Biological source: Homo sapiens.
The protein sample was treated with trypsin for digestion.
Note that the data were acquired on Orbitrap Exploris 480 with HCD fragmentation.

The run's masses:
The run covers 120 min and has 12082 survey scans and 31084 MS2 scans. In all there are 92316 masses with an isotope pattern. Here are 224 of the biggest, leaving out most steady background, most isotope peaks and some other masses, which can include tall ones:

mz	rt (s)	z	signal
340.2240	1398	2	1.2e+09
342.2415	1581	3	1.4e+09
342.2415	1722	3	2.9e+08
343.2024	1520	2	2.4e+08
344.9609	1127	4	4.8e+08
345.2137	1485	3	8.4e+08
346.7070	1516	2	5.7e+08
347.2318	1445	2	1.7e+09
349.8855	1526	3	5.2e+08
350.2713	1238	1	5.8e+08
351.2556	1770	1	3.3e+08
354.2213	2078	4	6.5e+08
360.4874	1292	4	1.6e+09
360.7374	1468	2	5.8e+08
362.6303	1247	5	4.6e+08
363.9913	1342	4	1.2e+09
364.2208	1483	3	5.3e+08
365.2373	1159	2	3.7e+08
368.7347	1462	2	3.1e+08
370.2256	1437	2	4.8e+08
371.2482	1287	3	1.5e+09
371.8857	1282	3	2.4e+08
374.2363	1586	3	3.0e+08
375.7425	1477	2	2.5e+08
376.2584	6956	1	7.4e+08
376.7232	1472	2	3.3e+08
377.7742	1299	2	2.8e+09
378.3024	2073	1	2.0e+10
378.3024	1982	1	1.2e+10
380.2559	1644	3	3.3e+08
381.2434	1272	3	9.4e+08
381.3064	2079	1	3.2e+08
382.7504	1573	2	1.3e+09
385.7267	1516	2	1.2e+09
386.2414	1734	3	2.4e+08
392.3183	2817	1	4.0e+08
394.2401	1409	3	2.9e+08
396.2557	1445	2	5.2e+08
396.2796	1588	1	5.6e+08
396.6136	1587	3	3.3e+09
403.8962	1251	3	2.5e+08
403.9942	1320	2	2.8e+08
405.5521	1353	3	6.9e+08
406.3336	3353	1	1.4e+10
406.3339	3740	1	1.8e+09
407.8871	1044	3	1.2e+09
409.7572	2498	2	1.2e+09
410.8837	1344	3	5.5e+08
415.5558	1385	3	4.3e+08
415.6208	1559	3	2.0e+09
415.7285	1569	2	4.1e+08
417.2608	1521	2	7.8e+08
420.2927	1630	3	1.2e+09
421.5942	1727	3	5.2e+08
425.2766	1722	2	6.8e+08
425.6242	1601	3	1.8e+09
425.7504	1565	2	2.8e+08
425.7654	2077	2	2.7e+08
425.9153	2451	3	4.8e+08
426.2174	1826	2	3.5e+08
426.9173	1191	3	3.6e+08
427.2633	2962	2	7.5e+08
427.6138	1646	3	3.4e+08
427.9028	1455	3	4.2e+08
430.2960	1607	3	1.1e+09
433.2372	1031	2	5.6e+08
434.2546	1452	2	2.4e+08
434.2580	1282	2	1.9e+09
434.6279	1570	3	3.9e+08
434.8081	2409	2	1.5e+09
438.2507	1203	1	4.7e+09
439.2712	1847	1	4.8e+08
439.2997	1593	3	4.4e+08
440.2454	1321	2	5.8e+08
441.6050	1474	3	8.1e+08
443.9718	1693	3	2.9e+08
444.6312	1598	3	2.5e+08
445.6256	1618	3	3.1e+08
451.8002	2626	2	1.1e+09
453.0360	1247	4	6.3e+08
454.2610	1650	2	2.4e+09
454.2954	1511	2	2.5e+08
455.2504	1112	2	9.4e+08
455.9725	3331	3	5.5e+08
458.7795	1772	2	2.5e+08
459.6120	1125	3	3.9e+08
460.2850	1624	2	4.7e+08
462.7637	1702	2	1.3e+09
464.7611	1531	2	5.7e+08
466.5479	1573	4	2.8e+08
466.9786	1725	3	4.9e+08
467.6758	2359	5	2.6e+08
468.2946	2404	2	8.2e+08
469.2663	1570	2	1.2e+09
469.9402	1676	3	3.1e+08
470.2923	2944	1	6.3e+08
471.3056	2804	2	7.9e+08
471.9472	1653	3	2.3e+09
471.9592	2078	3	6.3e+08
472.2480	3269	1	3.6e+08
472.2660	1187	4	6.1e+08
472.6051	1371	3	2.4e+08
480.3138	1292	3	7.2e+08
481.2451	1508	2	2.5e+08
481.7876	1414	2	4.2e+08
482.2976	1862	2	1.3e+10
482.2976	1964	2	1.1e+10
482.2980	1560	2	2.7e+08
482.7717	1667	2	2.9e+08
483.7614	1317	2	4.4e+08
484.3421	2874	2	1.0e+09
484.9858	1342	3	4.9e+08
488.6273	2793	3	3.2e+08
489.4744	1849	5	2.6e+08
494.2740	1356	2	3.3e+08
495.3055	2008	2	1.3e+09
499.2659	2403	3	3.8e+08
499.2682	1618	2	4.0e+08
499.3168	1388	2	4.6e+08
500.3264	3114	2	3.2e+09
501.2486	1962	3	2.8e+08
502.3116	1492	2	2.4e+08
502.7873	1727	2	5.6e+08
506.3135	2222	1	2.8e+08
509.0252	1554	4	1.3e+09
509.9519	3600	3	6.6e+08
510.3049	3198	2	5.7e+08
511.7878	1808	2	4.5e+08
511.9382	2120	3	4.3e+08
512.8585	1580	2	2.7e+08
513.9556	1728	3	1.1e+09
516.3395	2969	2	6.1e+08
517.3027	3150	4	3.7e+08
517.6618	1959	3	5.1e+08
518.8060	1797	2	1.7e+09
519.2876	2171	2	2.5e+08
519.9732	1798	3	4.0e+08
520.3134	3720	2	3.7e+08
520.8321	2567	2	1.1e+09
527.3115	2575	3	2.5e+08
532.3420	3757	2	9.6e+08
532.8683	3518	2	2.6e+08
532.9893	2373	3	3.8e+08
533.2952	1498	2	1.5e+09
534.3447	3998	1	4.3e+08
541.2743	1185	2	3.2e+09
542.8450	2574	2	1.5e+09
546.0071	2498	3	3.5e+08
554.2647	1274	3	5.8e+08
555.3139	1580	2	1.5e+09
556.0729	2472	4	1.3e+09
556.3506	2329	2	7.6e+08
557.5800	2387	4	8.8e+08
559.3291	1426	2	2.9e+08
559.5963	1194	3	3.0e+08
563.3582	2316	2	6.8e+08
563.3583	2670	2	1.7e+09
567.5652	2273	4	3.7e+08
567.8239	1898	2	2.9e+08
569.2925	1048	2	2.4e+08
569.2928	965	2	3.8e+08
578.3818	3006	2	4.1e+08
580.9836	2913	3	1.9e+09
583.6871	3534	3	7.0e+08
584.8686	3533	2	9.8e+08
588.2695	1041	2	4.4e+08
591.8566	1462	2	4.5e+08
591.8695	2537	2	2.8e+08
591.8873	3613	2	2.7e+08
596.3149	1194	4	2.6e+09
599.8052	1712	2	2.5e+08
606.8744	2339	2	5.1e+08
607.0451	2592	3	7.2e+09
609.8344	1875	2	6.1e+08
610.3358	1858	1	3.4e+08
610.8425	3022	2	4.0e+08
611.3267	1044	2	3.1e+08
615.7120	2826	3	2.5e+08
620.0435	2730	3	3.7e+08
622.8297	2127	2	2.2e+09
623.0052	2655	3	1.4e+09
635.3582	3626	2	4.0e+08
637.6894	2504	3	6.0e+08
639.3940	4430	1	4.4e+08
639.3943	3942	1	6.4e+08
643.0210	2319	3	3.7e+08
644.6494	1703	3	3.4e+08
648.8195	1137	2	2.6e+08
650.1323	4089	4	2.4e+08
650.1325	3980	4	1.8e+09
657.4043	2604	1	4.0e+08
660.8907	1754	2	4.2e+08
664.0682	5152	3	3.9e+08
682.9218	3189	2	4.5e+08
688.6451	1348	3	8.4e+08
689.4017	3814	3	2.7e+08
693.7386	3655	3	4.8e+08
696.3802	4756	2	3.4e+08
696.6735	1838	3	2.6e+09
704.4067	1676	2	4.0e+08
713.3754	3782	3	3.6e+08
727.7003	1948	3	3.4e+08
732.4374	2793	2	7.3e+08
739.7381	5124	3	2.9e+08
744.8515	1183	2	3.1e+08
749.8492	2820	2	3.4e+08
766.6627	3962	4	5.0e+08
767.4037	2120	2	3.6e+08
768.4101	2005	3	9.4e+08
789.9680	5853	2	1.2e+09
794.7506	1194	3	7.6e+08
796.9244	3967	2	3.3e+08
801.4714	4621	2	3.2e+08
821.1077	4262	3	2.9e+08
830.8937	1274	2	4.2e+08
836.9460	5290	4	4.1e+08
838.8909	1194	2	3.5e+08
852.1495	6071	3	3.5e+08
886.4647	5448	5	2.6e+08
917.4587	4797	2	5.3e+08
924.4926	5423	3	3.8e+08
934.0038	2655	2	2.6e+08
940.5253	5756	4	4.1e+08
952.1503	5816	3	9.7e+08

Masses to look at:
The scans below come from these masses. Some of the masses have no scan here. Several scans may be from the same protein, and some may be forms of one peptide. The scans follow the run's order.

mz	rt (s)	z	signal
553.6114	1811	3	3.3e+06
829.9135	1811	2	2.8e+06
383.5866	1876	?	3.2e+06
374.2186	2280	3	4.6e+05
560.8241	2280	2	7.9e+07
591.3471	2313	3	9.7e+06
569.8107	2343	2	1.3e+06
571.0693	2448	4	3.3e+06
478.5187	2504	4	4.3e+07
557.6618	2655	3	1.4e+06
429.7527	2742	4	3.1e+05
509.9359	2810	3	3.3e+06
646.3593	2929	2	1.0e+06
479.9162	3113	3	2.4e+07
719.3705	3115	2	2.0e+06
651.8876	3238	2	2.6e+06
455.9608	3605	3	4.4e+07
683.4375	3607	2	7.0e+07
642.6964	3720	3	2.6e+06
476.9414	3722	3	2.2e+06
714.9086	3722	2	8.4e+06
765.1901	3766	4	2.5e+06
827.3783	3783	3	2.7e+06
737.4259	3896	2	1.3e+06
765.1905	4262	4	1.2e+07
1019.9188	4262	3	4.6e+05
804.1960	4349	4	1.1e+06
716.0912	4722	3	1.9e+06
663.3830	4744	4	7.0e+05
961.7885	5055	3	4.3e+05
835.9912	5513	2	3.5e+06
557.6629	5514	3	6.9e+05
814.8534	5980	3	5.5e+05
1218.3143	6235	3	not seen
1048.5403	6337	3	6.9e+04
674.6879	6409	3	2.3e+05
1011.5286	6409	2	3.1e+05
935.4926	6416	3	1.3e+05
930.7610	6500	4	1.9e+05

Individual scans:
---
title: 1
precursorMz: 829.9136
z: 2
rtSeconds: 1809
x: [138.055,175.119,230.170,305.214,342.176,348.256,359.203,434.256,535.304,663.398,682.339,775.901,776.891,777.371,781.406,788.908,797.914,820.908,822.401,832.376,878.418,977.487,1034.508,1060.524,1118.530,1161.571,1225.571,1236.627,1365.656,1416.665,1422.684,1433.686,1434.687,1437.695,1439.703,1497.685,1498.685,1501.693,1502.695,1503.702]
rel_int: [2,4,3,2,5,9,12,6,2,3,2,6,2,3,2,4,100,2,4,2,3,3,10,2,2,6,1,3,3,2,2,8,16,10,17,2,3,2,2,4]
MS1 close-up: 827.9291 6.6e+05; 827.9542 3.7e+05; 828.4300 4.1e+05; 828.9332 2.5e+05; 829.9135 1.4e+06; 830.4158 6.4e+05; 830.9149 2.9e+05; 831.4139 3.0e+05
Peak identities:
mz,ion
175.12,y1 +R
359.20,y3 +PS
777.37,y7
878.42,y8 +T
977.49,y9 +V
1225.57,y11 +TM(ox)
434.26,b1 +(tmtpro)-E
535.30,b2 +T
682.34,b3 +M(ox)
781.41,b4 +V
342.18,y3-NH3
1060.52,y10-CH4SO
1161.57,y11-CH4SO
1236.63,b9-CH4SO
797.91,precursor-CH4SO++
820.91,precursor-H2O++
305.21,cleaved tag
Proposed peptide: (tmtpro)-ETM(ox)VTSTTEPSR
Confidence: 0.99

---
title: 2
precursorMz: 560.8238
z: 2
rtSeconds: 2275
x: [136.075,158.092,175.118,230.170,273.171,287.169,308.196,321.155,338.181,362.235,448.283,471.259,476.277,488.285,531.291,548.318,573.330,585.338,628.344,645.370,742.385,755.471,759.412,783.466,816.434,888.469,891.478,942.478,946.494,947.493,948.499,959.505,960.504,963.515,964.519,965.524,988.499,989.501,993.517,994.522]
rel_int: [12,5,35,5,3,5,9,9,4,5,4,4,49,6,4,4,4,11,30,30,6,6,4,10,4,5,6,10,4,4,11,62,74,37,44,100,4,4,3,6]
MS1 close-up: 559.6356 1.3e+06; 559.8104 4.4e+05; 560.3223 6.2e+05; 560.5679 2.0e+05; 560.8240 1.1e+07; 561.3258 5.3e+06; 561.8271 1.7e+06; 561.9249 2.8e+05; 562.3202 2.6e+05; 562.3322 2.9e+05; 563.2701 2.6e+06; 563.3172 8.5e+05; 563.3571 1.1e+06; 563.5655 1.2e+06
Peak identities:
mz,ion
175.12,y1 +R
338.18,y2 +Y
548.32,y4 +PI
645.37,y5 +P
759.41,y6 +N
362.24,b1 +(tmtpro)-G
476.28,b2 +N
573.33,b3 +P
783.47,b5 +PI
158.09,y1-NH3
321.16,y2-NH3
531.29,y4-NH3
628.34,y5-NH3
742.39,y6-NH3
448.28,a2
755.47,a5
308.20,internal PPI
471.26,internal PPIY
136.08,imm(Y)
Proposed peptide: (tmtpro)-GNPPIYR
Confidence: 0.99

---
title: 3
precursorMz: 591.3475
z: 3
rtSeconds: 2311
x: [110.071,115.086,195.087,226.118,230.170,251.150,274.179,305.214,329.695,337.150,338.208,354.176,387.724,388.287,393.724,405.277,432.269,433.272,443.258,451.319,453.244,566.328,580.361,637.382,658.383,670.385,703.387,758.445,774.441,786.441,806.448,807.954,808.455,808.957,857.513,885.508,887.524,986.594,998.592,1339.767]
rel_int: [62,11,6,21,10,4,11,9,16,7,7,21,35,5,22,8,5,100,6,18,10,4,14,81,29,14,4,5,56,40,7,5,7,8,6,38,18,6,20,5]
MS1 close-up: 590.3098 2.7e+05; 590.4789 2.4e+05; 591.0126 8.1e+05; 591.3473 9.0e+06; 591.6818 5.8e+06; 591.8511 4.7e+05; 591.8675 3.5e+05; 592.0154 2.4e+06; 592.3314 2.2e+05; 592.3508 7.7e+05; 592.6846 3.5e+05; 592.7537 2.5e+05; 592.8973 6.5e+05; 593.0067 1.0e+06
Peak identities:
mz,ion
451.32,y1 +K(tmtpro)
580.36,y2 +E
637.38,y3 +G
774.44,y4 +H
387.72,y4++
887.52,y5 +I
986.59,y6 +V
1339.77,y9 +PQQ
670.39,y9++
433.27,b1 +(tmtpro)-Q
658.38,b3 +PQ
786.44,b4 +Q
885.51,b5 +V
998.59,b6 +I
405.28,a1
758.45,a4
857.51,a5
195.09,internal HG
226.12,internal PQ
251.15,internal IH
354.18,internal PQQ
453.24,internal PQQV
566.33,internal PQQVI
703.39,internal PQQVIH
110.07,imm(H)
305.21,cleaved tag
Proposed peptide: (tmtpro)-QPQQVIHGEK(tmtpro)
Confidence: 0.99

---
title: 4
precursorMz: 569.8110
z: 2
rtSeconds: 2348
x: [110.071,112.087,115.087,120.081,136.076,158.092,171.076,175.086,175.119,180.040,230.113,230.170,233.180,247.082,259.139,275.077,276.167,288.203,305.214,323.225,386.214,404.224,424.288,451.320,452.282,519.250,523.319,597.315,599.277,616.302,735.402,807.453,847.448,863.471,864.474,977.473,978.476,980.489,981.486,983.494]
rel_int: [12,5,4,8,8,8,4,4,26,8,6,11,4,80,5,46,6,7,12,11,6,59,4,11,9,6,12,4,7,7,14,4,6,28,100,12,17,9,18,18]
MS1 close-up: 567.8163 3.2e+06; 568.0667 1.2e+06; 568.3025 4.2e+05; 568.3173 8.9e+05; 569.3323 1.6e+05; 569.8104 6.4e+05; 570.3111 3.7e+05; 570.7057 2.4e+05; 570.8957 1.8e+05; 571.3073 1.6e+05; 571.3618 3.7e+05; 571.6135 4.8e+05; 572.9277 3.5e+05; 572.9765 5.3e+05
Peak identities:
mz,ion
175.12,y1 +R
276.17,y2 +T
404.22,y3 +Q
519.25,y4 +N(deam)
616.30,y5 +P
452.28,b1 +(tmtpro)-F
523.32,b2 +A
735.40,b4 +PN(deam)
158.09,y1-NH3
259.14,y2-NH3
386.21,y3-H2O
599.28,y5-NH3
424.29,a1
112.09,imm(R-NH3)
120.08,imm(F)
305.21,cleaved tag
Proposed peptide: (tmtpro)-FAPN(deam)QTR
Confidence: 0.99

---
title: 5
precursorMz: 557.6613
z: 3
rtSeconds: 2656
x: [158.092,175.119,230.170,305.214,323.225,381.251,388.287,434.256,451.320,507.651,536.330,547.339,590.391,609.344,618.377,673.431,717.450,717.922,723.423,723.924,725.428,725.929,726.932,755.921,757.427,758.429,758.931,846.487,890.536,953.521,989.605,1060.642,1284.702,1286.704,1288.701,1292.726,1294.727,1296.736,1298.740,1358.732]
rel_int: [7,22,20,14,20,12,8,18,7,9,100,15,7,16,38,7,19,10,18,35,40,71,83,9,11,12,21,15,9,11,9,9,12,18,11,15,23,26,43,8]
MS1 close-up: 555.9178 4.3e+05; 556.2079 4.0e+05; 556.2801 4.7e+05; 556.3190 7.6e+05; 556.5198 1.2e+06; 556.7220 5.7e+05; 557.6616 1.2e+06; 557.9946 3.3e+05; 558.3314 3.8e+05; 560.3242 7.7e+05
Peak identities:
mz,ion
175.12,y1 +R
434.26,b1 +(tmtpro)-E
547.34,b2 +L
618.38,b3 +A
717.45,b4 +V
846.49,b5 +E
158.09,y1-NH3
890.54,y5-CH4SO
989.61,y6-CH4SO
1060.64,y7-CH4SO
536.33,precursor-CH4SO+++
305.21,cleaved tag
Proposed peptide: (tmtpro)-ELAVEAM(ox)K(tmtpro)R
Confidence: 0.99

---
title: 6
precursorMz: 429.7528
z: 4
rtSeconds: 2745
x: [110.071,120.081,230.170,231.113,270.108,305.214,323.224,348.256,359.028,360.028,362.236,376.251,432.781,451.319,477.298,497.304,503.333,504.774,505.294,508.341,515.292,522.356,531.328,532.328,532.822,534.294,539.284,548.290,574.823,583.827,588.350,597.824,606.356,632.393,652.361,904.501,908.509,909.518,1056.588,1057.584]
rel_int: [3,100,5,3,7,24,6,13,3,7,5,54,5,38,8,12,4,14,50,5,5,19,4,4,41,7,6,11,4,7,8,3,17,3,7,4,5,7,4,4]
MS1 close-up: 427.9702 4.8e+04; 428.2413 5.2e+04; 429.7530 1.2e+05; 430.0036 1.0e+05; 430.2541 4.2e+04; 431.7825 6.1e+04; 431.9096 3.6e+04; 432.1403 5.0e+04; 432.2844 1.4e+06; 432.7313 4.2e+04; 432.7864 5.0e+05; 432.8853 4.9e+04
Peak identities:
mz,ion
451.32,y1 +K(tmtpro)
522.36,y2 +A
432.78,y5++ +RSV
497.30,y6++ +E
532.82,y7++ +A
606.36,y8++ +F
376.25,b1 +(tmtpro)-A
505.29,b2 +E
652.36,b3 +F
504.77,b6++ +AER
548.29,b7++ +S
597.82,b8++ +V
539.28,b7-H2O++
348.26,a1
477.30,a2
120.08,imm(F)
305.21,cleaved tag
Proposed peptide: (tmtpro)-AEFAERSVAK(tmtpro)
Confidence: 0.99

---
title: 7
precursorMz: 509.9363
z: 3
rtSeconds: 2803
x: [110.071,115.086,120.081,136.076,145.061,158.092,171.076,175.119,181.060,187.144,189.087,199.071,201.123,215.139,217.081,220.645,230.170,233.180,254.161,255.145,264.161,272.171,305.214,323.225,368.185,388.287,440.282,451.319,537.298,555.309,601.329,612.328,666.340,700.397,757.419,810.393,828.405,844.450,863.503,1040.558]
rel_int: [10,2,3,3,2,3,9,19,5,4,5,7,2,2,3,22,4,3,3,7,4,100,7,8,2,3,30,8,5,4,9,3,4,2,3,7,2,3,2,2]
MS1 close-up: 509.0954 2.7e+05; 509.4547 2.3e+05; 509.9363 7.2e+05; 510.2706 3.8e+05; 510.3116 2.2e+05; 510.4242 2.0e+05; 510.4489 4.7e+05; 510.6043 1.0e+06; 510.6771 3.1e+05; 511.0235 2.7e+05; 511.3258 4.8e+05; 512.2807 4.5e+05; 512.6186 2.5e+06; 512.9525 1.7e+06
Peak identities:
mz,ion
175.12,y1 +R
272.17,y2 +P
601.33,y5 +TLD
700.40,y6 +V
757.42,y7 +G
844.45,y8 +S
828.41,b5
158.09,y1-NH3
254.16,y2-H2O
255.15,y2-NH3
666.34,b3-H2O
810.39,b5-H2O
145.06,internal SG
187.14,internal TL-CO
201.12,internal VT
215.14,internal TL
136.08,imm(Y)
305.21,cleaved tag
Proposed peptide: (tmtpro)-ESYSGVTLDPR
Confidence: 0.99

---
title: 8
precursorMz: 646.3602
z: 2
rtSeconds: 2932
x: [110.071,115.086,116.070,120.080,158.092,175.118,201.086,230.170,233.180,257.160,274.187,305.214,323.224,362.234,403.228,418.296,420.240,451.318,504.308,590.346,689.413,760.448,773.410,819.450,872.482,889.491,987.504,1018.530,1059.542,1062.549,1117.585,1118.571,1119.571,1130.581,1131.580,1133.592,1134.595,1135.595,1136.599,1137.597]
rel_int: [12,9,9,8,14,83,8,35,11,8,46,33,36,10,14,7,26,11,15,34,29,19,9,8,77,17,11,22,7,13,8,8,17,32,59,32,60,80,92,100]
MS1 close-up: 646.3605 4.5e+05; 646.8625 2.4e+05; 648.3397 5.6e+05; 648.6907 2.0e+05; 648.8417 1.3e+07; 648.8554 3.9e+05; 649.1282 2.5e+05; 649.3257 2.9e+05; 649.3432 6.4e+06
Peak identities:
mz,ion
175.12,y1 +R
274.19,y2 +V
403.23,y3 +E
773.41,y7
872.48,y8 +V
420.24,b1 +(tmtpro)-D
590.35,b3 +VA
689.41,b4 +V
760.45,b5 +A
889.49,b6 +E
1018.53,b7 +E
158.09,y1-NH3
257.16,y2-NH3
305.21,cleaved tag
Proposed peptide: (tmtpro)-DVAVAEEVR
Confidence: 0.99

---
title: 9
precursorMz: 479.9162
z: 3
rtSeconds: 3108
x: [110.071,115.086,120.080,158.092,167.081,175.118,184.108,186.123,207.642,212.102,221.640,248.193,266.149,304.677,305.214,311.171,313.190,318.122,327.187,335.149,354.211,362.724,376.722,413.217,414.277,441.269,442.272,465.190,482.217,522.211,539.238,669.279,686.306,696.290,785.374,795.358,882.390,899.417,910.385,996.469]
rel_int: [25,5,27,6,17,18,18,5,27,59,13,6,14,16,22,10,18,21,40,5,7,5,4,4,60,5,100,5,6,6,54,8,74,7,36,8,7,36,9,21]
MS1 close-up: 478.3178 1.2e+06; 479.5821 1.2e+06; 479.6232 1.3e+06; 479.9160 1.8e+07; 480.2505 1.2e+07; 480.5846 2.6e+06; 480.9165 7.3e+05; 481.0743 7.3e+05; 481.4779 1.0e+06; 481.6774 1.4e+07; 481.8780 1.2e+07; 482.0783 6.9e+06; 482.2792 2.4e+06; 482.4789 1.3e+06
Peak identities:
mz,ion
175.12,y1 +R
335.15,y2 +C(cam)
482.22,y3 +F
539.24,y4 +G
686.31,y5 +F
785.37,y6 +V
899.42,y7 +N
996.47,y8 +P
442.27,b1 +(tmtpro)-H
221.64,b1++
327.19,b3++ +PN
376.72,b4++ +V
158.09,y1-NH3
318.12,y2-NH3
465.19,y3-NH3
522.21,y4-NH3
669.28,y5-NH3
882.39,y7-NH3
414.28,a1
184.11,internal PN-CO
212.10,internal PN
311.17,internal PNV
110.07,imm(H)
120.08,imm(F)
305.21,cleaved tag
Proposed peptide: (tmtpro)-HPNVFGFC(cam)R
Confidence: 0.99

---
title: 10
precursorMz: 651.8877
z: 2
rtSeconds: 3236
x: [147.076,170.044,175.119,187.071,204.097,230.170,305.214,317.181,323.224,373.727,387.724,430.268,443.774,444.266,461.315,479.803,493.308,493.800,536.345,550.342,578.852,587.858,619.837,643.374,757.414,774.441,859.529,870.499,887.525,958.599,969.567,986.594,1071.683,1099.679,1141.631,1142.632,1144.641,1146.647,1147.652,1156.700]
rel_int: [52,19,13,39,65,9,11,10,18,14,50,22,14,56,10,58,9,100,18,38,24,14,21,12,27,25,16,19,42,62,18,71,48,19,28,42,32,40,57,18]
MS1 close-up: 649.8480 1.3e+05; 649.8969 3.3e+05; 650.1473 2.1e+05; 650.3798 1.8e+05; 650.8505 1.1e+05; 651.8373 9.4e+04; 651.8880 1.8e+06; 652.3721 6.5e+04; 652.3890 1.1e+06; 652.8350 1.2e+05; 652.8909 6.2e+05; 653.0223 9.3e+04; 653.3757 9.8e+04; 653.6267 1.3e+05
Peak identities:
mz,ion
147.08,y1 +Q
204.10,y2 +G
317.18,y3 +I
461.32,b1 +(tmtpro)-R
774.44,b4 +PSE
387.72,b4++
887.53,b5 +I
444.27,b5++
986.59,b6 +V
493.80,b6++
1099.68,b7 +I
550.34,b7++
1156.70,b8 +G
578.85,b8++
187.07,y2-NH3
757.41,b4-NH3
870.50,b5-NH3
969.57,b6-NH3
859.53,a5
958.60,a6
1071.68,a7
643.37,precursor-NH3++
305.21,cleaved tag
Proposed peptide: (tmtpro)-RPSEIVIGQ
Confidence: 0.99

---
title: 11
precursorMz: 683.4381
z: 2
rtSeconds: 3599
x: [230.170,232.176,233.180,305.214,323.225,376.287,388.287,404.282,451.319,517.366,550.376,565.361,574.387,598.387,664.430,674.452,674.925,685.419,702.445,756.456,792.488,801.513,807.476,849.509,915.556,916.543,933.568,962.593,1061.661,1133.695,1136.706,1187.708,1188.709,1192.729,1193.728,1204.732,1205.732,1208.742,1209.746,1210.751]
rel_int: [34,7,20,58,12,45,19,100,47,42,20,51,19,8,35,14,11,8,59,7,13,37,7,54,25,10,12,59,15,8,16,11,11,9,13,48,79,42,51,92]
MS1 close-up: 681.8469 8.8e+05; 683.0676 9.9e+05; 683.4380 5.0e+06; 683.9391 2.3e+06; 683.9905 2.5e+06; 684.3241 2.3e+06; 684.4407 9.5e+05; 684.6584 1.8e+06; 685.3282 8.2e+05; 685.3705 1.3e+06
Peak identities:
mz,ion
451.32,y1 +K(tmtpro)
565.36,y2 +N
664.43,y3 +V
792.49,y4 +Q
849.51,y5 +G
962.59,y6 +L
404.28,b1 +(tmtpro)-V
517.37,b2 +L
574.39,b3 +G
702.45,b4 +Q
801.51,b5 +V
915.56,b6 +N
685.42,b4-NH3
376.29,a1
674.45,a4
674.93,precursor-NH3++
305.21,cleaved tag
Proposed peptide: (tmtpro)-VLGQVNK(tmtpro)
Confidence: 0.99

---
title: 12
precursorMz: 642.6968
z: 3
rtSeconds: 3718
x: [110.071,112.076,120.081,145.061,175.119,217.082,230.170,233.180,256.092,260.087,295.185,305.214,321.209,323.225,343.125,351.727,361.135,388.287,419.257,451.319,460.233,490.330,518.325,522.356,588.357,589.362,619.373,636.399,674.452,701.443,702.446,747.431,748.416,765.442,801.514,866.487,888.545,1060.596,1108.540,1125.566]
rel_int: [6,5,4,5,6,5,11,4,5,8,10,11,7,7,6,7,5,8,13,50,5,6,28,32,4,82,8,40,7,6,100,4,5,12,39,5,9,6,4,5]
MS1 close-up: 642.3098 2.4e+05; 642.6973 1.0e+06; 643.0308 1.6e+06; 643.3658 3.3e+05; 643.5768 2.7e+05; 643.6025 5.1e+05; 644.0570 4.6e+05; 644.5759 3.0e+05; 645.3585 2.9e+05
Peak identities:
mz,ion
451.32,y1 +K(tmtpro)
522.36,y2 +A
636.40,y3 +N
765.44,y4 +E
866.49,y5 +T
1125.57,y8 +SGD
419.26,b1 +(tmtpro)-N
518.33,b2 +V
589.36,b3 +A
702.45,b4 +L
801.51,b5 +V
888.55,b6 +S
1060.60,b8 +GD
619.37,y3-NH3
747.43,y4-H2O
748.42,y4-NH3
1108.54,y8-NH3
490.33,a2
674.45,a4
145.06,internal SG
217.08,internal DT
260.09,internal SGD
361.14,internal SGDT
305.21,cleaved tag
Proposed peptide: (tmtpro)-NVALVSGDTENAK(tmtpro)
Confidence: 0.99

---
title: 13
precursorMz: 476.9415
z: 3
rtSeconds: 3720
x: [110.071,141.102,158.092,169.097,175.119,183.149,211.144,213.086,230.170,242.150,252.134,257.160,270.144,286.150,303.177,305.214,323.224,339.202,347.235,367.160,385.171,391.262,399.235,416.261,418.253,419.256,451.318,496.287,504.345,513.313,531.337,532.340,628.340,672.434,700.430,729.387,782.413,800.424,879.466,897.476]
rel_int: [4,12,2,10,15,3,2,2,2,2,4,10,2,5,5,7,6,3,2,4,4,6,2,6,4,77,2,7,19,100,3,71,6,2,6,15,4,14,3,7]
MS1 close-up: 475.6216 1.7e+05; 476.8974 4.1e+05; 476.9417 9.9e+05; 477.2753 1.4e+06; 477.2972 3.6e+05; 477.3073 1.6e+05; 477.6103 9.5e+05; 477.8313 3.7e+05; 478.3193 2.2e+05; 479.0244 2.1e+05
Peak identities:
mz,ion
175.12,y1 +R
303.18,y2 +Q
416.26,y3 +L
513.31,y4 +P
257.16,y4++
628.34,y5 +D
729.39,y6 +T
800.42,y7 +A
897.48,y8 +P
419.26,b1 +(tmtpro)-N
532.34,b2 +L
700.43,b4 +PA
158.09,y1-NH3
286.15,y2-NH3
399.24,y3-NH3
496.29,y4-NH3
782.41,y7-H2O
879.47,y8-H2O
391.26,a1
504.35,a2
672.43,a4
141.10,internal PA-CO
169.10,internal PA
183.15,internal LP-CO
211.14,internal LP
213.09,internal DP
242.15,internal LQ
252.13,internal PAT-H2O
270.14,internal PAT
339.20,internal PLQ
385.17,internal PATD
305.21,cleaved tag
Proposed peptide: (tmtpro)-NLPATDPLQR
Confidence: 0.99

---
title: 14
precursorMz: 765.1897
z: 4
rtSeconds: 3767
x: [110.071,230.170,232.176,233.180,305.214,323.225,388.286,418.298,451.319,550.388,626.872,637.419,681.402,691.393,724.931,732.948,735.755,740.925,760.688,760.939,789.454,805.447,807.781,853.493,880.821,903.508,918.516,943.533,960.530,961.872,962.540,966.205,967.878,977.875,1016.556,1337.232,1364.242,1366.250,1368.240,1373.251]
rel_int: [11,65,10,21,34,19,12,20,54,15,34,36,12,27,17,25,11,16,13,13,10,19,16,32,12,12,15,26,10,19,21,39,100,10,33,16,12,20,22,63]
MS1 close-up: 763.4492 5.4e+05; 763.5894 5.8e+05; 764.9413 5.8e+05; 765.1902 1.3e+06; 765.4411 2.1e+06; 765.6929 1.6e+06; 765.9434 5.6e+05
Peak identities:
mz,ion
451.32,y1 +K(tmtpro)
550.39,y2 +V
637.42,y3 +S
853.49,y5 +SE
1016.56,y6 +Y
724.93,y7++ +K(tmtpro)
789.45,y8++ +E
903.51,y10++ +EV
880.82,y15+++
418.30,b1 +(tmtpro)-L
626.87,b6++
691.39,b7++ +E
740.93,b8++ +V
805.45,b9++ +E
681.40,b10+++ +K(tmtpro)
735.76,b11+++ +Y
807.78,b13+++ +SE
760.69,precursor-H2O++++
760.94,precursor-NH3++++
305.21,cleaved tag
Proposed peptide: (tmtpro)-LK(tmtpro)GTEDEVEK(tmtpro)YSESVK(tmtpro)
Confidence: 0.99

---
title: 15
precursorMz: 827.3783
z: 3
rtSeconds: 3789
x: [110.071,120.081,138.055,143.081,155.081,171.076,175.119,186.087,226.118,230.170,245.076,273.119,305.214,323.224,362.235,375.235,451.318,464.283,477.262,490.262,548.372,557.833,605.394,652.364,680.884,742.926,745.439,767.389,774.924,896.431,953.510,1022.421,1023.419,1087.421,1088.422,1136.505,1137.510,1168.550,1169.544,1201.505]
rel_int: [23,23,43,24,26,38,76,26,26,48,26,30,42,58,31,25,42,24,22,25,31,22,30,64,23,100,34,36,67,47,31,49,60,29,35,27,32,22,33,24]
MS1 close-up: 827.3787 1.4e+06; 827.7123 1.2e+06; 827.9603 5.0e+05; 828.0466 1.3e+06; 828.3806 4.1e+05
Peak identities:
mz,ion
175.12,y1 +R
375.24,y3 +TV
490.26,y4 +D
652.36,b3 +(tmtpro)-M(ox)TV
767.39,b4 +D
896.43,b5 +E
1168.55,b8 +SGQ
1022.42,y9-CH4SO
273.12,internal SGQ
305.21,cleaved tag
1023.42,y9-CH4SO isotope
Proposed peptide: (tmtpro)-M(ox)TVDESGQLISC(cam)SM(ox)DDTVR
Confidence: 0.90

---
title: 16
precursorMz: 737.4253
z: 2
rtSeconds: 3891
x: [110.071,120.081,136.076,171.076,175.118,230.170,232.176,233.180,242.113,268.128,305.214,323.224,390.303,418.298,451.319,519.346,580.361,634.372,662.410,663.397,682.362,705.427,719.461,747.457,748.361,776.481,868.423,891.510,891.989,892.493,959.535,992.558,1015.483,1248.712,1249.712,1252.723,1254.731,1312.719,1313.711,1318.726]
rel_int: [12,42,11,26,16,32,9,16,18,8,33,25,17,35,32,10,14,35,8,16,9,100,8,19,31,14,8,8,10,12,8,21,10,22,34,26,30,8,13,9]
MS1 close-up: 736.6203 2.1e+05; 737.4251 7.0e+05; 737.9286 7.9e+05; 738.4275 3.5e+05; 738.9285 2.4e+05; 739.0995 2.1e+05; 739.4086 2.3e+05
Peak identities:
mz,ion
451.32,y1 +K(tmtpro)
580.36,y2 +E
418.30,b1 +(tmtpro)-I
519.35,b2 +T
634.37,b3 +D
747.46,b4 +L
663.40,y3-CH4SO
776.48,y4-CH4SO
891.51,y5-CH4SO
992.56,y6-CH4SO
959.54,b6-CH4SO
390.30,a1
719.46,a4
705.43,precursor-CH4SO++
305.21,cleaved tag
Proposed peptide: (tmtpro)-ITDLM(ox)EK(tmtpro)
Confidence: 0.95
Competing matches: (tmtpro)-LSEIM(ox)EK(tmtpro) 0.05
Different peptides fit this precursor.

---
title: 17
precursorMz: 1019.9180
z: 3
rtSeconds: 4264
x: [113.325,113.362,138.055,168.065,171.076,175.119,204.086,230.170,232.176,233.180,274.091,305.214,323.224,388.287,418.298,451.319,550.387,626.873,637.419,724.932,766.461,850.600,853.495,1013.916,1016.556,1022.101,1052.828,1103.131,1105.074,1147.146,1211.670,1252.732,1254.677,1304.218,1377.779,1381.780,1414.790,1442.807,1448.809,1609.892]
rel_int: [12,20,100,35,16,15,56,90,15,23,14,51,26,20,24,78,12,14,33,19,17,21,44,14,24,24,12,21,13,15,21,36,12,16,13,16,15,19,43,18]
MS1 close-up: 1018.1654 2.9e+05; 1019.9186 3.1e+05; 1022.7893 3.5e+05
The same neutral mass as scan 14, at another charge, but 8 min later. Shared peaks include that scan's b1, b6++, y1, y2, y3, y5, y6 and y7++.
Peak identities:
mz,ion
451.32,y1 +K(tmtpro)
550.39,y2 +V
637.42,y3 +S
766.46,y4 +E
853.50,y5 +S
1016.56,y6 +Y
724.93,y7++ +K(tmtpro)
418.30,b1 +(tmtpro)-L
850.60,b2 +K(tmtpro)
1252.73,b6
626.87,b6++
1381.78,b7 +E
1609.89,b9 +VE
1103.13,b11++ +K(tmtpro)Y
1254.68,b14++ +SES
1304.22,b15++ +V
1013.92,precursor-H2O+++
305.21,cleaved tag
Proposed peptide: (tmtpro)-LK(tmtpro)GTEDEVEK(tmtpro)YSESVK(tmtpro)
Confidence: 0.99

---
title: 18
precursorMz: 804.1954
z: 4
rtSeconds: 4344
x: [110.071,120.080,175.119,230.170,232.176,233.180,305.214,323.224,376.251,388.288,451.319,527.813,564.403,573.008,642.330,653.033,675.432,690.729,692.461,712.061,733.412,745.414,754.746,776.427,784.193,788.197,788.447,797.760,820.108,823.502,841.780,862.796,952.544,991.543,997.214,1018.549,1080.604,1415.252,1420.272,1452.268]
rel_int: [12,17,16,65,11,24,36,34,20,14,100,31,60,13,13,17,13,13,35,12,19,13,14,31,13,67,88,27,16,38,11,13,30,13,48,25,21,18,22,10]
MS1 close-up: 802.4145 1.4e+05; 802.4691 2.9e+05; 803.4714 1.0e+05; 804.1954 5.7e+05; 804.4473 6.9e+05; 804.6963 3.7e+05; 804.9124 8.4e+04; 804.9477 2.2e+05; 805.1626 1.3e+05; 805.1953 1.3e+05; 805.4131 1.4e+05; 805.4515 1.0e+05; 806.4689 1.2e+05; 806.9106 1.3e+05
Peak identities:
mz,ion
451.32,y1 +K(tmtpro)
564.40,y2 +L
692.46,y3 +Q
823.50,y4 +M
952.54,y5 +E
1080.60,y6 +Q
376.25,b1 +(tmtpro)-A
527.81,b4++ +MK(tmtpro)D
712.06,b10+++
754.75,b11+++ +Q
797.76,b12+++ +E
675.43,y3-NH3
788.20,precursor-CH4SO++++
305.21,cleaved tag
788.45,precursor-CH4SO++++ isotope
Proposed peptide: (tmtpro)-AMK(tmtpro)DEEK(tmtpro)M(ox)ELQEMQLK(tmtpro)
Confidence: 0.50
Competing matches: (tmtpro)-AMK(tmtpro)DEEK(tmtpro)M(ox)EIQEMQLK(tmtpro) 0.50
The I/L forms fit the peaks equally well.

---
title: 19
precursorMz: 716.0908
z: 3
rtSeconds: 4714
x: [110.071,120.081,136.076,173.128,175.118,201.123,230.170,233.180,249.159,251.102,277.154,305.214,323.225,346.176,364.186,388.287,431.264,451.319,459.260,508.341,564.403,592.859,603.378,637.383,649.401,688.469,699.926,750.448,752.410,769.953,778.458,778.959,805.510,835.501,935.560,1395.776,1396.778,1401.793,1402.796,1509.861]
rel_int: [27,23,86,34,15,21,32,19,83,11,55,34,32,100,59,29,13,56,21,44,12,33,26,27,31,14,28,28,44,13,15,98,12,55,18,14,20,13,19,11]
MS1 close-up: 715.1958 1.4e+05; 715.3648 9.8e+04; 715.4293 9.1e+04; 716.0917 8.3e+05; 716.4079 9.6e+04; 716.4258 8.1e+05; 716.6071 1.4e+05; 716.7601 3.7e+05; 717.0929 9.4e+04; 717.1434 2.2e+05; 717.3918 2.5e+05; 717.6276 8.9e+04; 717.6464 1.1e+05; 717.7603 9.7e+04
Peak identities:
mz,ion
451.32,y1 +K(tmtpro)
508.34,y2 +G
637.38,y3 +E
752.41,y4 +D
592.86,y5++ +K(tmtpro)
649.40,y6++ +L
699.93,y7++ +T
750.45,y8++ +T
778.96,y9++ +G
835.50,y10++ +L
935.56,y12++ +SI
277.15,b2 +LY
364.19,b3 +S
769.95,y9-H2O++
346.18,b3-H2O
459.26,b4-H2O
249.16,a2
173.13,internal SI-CO
201.12,internal SI
251.10,internal YS
136.08,imm(Y)
305.21,cleaved tag
Proposed peptide: LYSILGTTLK(tmtpro)DEGK(tmtpro)
Confidence: 0.99

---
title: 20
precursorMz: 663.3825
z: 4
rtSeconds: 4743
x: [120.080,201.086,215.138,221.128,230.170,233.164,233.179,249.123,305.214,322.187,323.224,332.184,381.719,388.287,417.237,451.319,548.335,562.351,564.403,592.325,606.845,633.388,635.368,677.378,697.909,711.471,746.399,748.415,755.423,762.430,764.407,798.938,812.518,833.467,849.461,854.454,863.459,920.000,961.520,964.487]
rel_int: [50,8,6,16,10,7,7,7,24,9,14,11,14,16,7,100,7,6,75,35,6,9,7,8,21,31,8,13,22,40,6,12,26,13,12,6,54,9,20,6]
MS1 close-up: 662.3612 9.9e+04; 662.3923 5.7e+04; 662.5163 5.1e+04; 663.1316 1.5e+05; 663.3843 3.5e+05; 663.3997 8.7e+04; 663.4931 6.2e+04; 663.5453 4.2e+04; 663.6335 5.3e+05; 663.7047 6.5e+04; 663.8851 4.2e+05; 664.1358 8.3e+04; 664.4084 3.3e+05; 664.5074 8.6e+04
Peak identities:
mz,ion
451.32,y1 +K(tmtpro)
564.40,y2 +I
711.47,y3 +F
812.52,y4 +T
592.33,b3 +(tmtpro)-TGE
762.43,b5 +AV
833.47,b6 +A
697.91,b8++ +EK(tmtpro)
755.42,b9++ +D
798.94,b10++ +S
863.46,b11++ +E
920.00,b12++ +I
854.45,b11-H2O++
961.52,b13-H2O++
201.09,internal EA
215.14,internal IT
221.13,internal TF-CO
249.12,internal TF
548.34,internal K(tmtpro)D
562.35,internal EK(tmtpro)
633.39,internal AEK(tmtpro)
635.37,internal K(tmtpro)DS
677.38,internal EK(tmtpro)D
748.42,internal AEK(tmtpro)D
764.41,internal EK(tmtpro)DS
120.08,imm(F)
305.21,cleaved tag
Proposed peptide: (tmtpro)-TGEAVAEK(tmtpro)DSEITFIK(tmtpro)
Confidence: 0.99

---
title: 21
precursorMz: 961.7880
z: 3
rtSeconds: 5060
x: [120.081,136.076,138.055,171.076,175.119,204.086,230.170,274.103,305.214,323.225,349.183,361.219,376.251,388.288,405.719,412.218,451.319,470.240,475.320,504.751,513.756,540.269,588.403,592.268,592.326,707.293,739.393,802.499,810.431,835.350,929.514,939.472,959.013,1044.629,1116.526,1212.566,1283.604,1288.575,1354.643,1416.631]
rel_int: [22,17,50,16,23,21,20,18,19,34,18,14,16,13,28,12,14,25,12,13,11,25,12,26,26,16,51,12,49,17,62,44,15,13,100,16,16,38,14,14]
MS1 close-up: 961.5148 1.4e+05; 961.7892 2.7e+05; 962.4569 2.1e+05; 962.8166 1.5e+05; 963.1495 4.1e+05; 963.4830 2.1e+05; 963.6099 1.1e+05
Peak identities:
mz,ion
175.12,y1 +R
349.18,y3 +SS
592.27,y6 +AGD
707.29,y7 +D
835.35,y8 +Q
1116.53,y11 +PAL
1288.58,y13 +GD
1416.63,y14 +Q
592.33,b3 +(tmtpro)-GTE
739.39,b4 +F
810.43,b5 +A
939.47,b6 +E
1212.57,b9 +SAD
1283.60,b10 +A
1354.64,b11 +A
274.10,internal SAD
120.08,imm(F)
305.21,cleaved tag
Proposed peptide: (tmtpro)-GTEFAESADAALQGDPALQDAGDSSR
Confidence: 0.99

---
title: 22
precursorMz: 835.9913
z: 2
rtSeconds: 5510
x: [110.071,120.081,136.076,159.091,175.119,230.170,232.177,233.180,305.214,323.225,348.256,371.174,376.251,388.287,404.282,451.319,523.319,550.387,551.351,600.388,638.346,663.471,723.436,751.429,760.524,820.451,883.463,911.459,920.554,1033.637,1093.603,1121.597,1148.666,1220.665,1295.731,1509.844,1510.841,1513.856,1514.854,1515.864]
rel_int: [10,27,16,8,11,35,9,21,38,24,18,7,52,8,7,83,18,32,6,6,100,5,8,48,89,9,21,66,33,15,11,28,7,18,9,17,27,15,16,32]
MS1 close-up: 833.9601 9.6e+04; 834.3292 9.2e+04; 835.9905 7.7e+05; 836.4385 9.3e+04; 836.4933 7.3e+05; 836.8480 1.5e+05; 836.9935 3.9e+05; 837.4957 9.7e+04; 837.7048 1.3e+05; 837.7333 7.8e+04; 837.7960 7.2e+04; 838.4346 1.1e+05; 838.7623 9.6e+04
Peak identities:
mz,ion
451.32,y1 +K(tmtpro)
550.39,y2 +V
663.47,y3 +L
760.52,y4 +P
920.55,y5 +C(cam)
1033.64,y6 +I
1148.67,y7 +D
1295.73,y8 +F
376.25,b1 +(tmtpro)-A
523.32,b2 +F
638.35,b3 +D
751.43,b4 +I
911.46,b5 +C(cam)
1121.60,b7 +PL
1220.67,b8 +V
348.26,a1
723.44,a4
883.46,a5
1093.60,a7
371.17,internal IC(cam)P
120.08,imm(F)
305.21,cleaved tag
Proposed peptide: (tmtpro)-AFDIC(cam)PLVK(tmtpro)
Confidence: 0.99

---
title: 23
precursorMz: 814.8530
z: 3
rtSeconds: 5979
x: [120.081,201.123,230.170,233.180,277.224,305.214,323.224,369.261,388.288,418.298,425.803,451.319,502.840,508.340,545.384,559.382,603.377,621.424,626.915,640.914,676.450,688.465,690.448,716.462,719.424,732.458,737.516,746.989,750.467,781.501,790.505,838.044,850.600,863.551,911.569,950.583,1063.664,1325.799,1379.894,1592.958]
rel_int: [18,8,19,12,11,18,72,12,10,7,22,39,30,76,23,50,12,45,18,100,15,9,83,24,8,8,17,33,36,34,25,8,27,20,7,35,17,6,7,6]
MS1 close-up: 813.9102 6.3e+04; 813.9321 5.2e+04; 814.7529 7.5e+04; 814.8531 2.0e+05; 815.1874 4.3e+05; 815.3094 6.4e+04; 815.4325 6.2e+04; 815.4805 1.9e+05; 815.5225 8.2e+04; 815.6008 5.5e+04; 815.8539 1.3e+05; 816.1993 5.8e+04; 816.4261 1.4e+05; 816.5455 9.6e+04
Peak identities:
mz,ion
451.32,y1 +K(tmtpro)
508.34,y2 +G
621.42,y3 +I
750.47,y4 +E
863.55,y5 +L
950.58,y6 +S
1063.66,y7 +L
1325.80,y9 +YV
1592.96,y12 +PGI
737.52,b1 +(tmtpro)-K(tmtpro)
369.26,b1++
850.60,b2 +I
425.80,b2++
502.84,b4++ +PG
559.38,b5++ +I
640.91,b6++ +Y
1379.89,b7 +V
690.45,b7++
746.99,b8++ +L
790.51,b9++ +S
911.57,b11++ +LE
732.46,y4-H2O
781.50,b9-H2O++
838.04,b10-H2O++
201.12,internal LS
305.21,cleaved tag
Proposed peptide: (tmtpro)-K(tmtpro)IPGIYVLSLEIGK(tmtpro)
Confidence: 0.99

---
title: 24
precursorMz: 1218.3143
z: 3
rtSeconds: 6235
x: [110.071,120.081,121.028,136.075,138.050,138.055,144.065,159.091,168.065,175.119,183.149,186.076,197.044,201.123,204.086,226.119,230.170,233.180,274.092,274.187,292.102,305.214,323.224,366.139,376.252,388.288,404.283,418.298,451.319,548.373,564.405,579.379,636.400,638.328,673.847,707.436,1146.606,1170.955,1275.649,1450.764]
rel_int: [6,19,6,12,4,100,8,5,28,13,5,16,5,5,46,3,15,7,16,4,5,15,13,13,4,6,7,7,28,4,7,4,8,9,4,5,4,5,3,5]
Peak identities:
mz,ion
451.32,y1 +K(tmtpro)
579.38,y2 +Q
636.40,y3 +G
707.44,y4 +A
1146.61,b8
1275.65,b9 +E
305.21,cleaved tag
Proposed peptide: (tmtpro)-QQVEGTAQEAVSAAGAAAQQVVDQATEAGQK(tmtpro) selected as M+3
Confidence: 0.50
Competing matches: (tmtpro)-QQVEGTAQEAVSAAGAAAQQVVDQ(deam)ATEAGQK(tmtpro) selected as M+2 0.05
The extra dalton could be deamidation or an isotope peak.

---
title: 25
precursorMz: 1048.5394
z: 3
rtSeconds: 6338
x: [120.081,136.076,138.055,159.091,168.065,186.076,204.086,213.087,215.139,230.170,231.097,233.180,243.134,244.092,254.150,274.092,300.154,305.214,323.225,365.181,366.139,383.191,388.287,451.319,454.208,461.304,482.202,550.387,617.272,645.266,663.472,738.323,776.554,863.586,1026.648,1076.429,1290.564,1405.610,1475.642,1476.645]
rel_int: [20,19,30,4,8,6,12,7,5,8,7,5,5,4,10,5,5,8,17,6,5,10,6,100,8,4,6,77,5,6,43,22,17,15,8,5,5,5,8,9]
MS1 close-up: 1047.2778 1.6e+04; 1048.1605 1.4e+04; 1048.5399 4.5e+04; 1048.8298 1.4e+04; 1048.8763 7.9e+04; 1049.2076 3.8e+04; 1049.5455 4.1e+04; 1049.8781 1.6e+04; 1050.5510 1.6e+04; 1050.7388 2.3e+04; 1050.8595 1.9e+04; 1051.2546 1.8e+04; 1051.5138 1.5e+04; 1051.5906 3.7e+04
Peak identities:
mz,ion
451.32,y1 +K(tmtpro)
550.39,y2 +V
663.47,y3 +L
776.55,y4 +L
863.59,y5 +S
1026.65,y6 +Y
482.20,b5
645.27,b6 +Y
1076.43,b10
1290.56,b12 +TI
1475.64,b14 +NA
454.21,a5
617.27,a6
213.09,internal TE-H2O
215.14,internal TI
231.10,internal TE
243.13,internal IE
244.09,internal QD
300.15,internal IEG
120.08,imm(F)
136.08,imm(Y)
305.21,cleaved tag
1476.65,b14 isotope
Proposed peptide: YGGGFYSTQDTINAIEGLTEYSLLVK(tmtpro)
Confidence: 0.90

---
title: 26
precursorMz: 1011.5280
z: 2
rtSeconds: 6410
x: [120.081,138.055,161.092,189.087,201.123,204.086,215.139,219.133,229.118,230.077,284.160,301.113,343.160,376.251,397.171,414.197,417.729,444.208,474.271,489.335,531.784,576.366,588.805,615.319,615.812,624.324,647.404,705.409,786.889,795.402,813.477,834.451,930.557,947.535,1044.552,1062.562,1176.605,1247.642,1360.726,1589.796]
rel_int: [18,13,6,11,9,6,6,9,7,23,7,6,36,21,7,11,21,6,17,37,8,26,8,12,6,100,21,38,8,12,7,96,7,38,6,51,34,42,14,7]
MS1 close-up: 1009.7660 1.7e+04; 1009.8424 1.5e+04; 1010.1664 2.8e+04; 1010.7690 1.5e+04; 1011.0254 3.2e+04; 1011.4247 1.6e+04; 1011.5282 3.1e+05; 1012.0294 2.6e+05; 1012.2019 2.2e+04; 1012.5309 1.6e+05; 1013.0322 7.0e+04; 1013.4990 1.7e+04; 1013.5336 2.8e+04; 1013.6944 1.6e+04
Peak identities:
mz,ion
219.13,y2 +SL
376.25,b1 +(tmtpro)-A
489.34,b2 +I
576.37,b3 +S
705.41,b4 +E
834.45,b5 +E
947.54,b6 +L
1062.56,b7 +D
1176.61,b8 +N
1247.64,b9 +A
1360.73,b10 +L
1589.80,b12 +ND
201.12,y2-H2O
1044.55,b7-H2O
161.09,internal TS-CO
189.09,internal TS
215.14,internal IT
229.12,internal LD
230.08,internal DN
301.11,internal DNA
343.16,internal LDN
414.20,internal LDNA
444.21,internal NDIT
Proposed peptide: (tmtpro)-AISEELDNALNDITSL
Confidence: 0.99

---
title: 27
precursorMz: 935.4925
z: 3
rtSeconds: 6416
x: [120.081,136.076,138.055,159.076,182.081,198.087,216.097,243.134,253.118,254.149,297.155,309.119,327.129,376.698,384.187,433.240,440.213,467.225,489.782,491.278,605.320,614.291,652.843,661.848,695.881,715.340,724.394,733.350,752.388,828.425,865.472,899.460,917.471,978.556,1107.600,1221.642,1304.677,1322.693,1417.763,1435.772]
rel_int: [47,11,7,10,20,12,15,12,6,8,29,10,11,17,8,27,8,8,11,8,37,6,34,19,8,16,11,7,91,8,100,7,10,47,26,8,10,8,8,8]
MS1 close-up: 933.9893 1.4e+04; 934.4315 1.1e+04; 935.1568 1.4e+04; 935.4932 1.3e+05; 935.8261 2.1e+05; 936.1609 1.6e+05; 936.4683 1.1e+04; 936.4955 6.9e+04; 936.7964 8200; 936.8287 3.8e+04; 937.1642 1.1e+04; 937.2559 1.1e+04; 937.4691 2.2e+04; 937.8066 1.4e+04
Peak identities:
mz,ion
182.08,y1 +Y
253.12,y2 +A
491.28,b2 +(tmtpro)-AD
605.32,b3 +N
752.39,b4 +F
865.47,b5 +L
978.56,b6 +L
1107.60,b7 +E
1221.64,b8 +N
1322.69,b9 +T
1435.77,b10 +L
1304.68,b9-H2O
1417.76,b10-H2O
724.39,a4
159.08,internal SA
198.09,internal NT-H2O
216.10,internal NT
243.13,internal LE
297.16,internal PAQ
384.19,internal PAQS
120.08,imm(F)
136.08,imm(Y)
Proposed peptide: (tmtpro)-ADNFLLENTLPAQSTFTLAISAY
Confidence: 0.99

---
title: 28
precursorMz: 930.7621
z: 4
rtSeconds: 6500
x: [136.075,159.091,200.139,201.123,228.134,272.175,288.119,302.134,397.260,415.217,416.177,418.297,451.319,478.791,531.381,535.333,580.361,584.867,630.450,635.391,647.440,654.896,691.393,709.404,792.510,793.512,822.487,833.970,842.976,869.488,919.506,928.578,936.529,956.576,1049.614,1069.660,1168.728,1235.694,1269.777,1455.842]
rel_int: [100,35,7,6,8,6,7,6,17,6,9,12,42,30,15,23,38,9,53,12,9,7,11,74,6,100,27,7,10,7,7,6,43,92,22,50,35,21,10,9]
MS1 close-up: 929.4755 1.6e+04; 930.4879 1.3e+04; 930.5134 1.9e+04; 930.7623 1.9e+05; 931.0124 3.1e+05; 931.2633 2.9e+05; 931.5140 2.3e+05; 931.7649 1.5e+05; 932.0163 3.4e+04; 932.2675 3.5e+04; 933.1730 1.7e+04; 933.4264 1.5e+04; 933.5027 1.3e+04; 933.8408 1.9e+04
Peak identities:
mz,ion
451.32,y1 +K(tmtpro)
580.36,y2 +E
709.40,y3 +E
822.49,y4 +I
936.53,y5 +N
1049.61,y6 +L
1235.69,y7 +W
418.30,b1 +(tmtpro)-L
531.38,b2 +L
630.45,b3 +V
793.51,b4 +Y
956.58,b5 +Y
1069.66,b6 +I
1168.73,b7 +V
1269.78,b8 +T
1455.84,b10 +GE
691.39,y3-H2O
919.51,y5-NH3
928.58,a5
200.14,internal LN-CO
201.12,internal VT
228.13,internal LN
288.12,internal TGE
302.13,internal TAE
415.22,internal TAEL
416.18,internal TGEQ
136.08,imm(Y)
159.09,imm(W)
Proposed peptide: (tmtpro)-LLVYYIVTGEQTAELVSDSVWLNIEEK(tmtpro)
Confidence: 0.99

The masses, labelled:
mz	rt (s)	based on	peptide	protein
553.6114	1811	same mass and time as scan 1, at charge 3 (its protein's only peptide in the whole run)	(tmtpro)-ETM(ox)VTSTTEPSR	PRKCSH (rests on one peptide)
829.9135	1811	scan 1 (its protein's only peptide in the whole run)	(tmtpro)-ETM(ox)VTSTTEPSR	PRKCSH (rests on one peptide)
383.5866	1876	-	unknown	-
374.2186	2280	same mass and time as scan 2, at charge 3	(tmtpro)-GNPPIYR	C5
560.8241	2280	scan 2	(tmtpro)-GNPPIYR	C5
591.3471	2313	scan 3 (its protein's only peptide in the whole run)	(tmtpro)-QPQQVIHGEK(tmtpro)	ITGA3 (rests on one peptide)
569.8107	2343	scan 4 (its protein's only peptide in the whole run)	(tmtpro)-FAPN(deam)QTR	EPB41L1 (rests on one peptide)
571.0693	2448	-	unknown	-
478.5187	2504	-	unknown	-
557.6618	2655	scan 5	(tmtpro)-ELAVEAM(ox)K(tmtpro)R	FBLIM1
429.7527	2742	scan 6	(tmtpro)-AEFAERSVAK(tmtpro)	TPM2 (or a close relative)
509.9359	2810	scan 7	(tmtpro)-ESYSGVTLDPR	C5
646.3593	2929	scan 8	(tmtpro)-DVAVAEEVR	FBLIM1
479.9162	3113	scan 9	(tmtpro)-HPNVFGFC(cam)R	HRG
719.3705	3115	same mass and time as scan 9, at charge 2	(tmtpro)-HPNVFGFC(cam)R	HRG
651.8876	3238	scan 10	(tmtpro)-RPSEIVIGQ	HRG
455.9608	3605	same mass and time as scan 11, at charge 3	(tmtpro)-VLGQVNK(tmtpro)	C5
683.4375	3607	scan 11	(tmtpro)-VLGQVNK(tmtpro)	C5
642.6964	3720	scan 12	(tmtpro)-NVALVSGDTENAK(tmtpro)	ECM1
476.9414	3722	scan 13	(tmtpro)-NLPATDPLQR	ECM1
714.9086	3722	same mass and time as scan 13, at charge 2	(tmtpro)-NLPATDPLQR	ECM1
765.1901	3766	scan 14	(tmtpro)-LK(tmtpro)GTEDEVEK(tmtpro)YSESVK(tmtpro)	TPM2
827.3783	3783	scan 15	(tmtpro)-M(ox)TVDESGQLISC(cam)SM(ox)DDTVR	WDR1
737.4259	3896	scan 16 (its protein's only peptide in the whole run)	(tmtpro)-ITDLM(ox)EK(tmtpro)	MNDA (rests on one peptide)
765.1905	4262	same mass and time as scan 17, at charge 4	(tmtpro)-LK(tmtpro)GTEDEVEK(tmtpro)YSESVK(tmtpro)	TPM2
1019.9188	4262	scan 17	(tmtpro)-LK(tmtpro)GTEDEVEK(tmtpro)YSESVK(tmtpro)	TPM2
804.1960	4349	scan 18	(tmtpro)-AMK(tmtpro)DEEK(tmtpro)M(ox)ELQEMQLK(tmtpro) (I or L uncertain)	TPM2 (or a close relative)
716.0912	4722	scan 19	LYSILGTTLK(tmtpro)DEGK(tmtpro)	WDR1
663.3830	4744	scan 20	(tmtpro)-TGEAVAEK(tmtpro)DSEITFIK(tmtpro)	C5
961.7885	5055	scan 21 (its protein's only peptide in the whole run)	(tmtpro)-GTEFAESADAALQGDPALQDAGDSSR	GYPC (rests on one peptide)
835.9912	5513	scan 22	(tmtpro)-AFDIC(cam)PLVK(tmtpro)	C5
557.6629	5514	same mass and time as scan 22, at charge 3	(tmtpro)-AFDIC(cam)PLVK(tmtpro)	C5
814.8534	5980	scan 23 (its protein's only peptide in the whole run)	(tmtpro)-K(tmtpro)IPGIYVLSLEIGK(tmtpro)	PPT1 (rests on one peptide)
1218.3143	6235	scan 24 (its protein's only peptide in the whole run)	(tmtpro)-QQVEGTAQEAVSAAGAAAQQVVDQATEAGQK(tmtpro) selected as M+3 (uncertain)	ADIRF, if the peptide is right (rests on one peptide)
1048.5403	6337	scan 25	YGGGFYSTQDTINAIEGLTEYSLLVK(tmtpro)	C5
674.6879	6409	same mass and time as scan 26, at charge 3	(tmtpro)-AISEELDNALNDITSL	TPM2
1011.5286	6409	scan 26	(tmtpro)-AISEELDNALNDITSL	TPM2
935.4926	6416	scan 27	(tmtpro)-ADNFLLENTLPAQSTFTLAISAY	C5
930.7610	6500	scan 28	(tmtpro)-LLVYYIVTGEQTAELVSDSVWLNIEEK(tmtpro)	C5

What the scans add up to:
- Scans 2, 7, 11, 20, 22, 25, 27 and 28: 8 peptides of Complement C5 (C5, P01031). These scans cover residues 540-566, 937-947, 1085-1091, 1155-1163, 1171-1193, 1220-1226, 1280-1305 and 1587-1602 of its 1676 residues.
- Scans 5 and 8: 2 peptides of Filamin-binding LIM protein 1 (FBLIM1, Q8WUP2). These scans cover residues 23-31 and 194-202 of its 373 residues.
- Scans 6, 14, 17, 18 and 26: 4 peptides of Tropomyosin beta chain (TPM2, P07951). These scans cover residues 50-65, 134-149, 239-248 and 269-284 of its 284 residues. 2 of the peptides could also come from a close relative.
- Scans 9 and 10: 2 peptides of Histidine-rich glycoprotein (HRG, P04196). These scans cover residues 96-104 and 211-219 of its 525 residues.
- Scans 12 and 13: 2 peptides of Extracellular matrix protein 1 (ECM1, Q16610). These scans cover residues 324-333 and 506-518 of its 540 residues.
- Scans 15 and 19: 2 peptides of WD repeat-containing protein 1 (WDR1, O75083). These scans cover residues 371-389 and 471-484 of its 606 residues.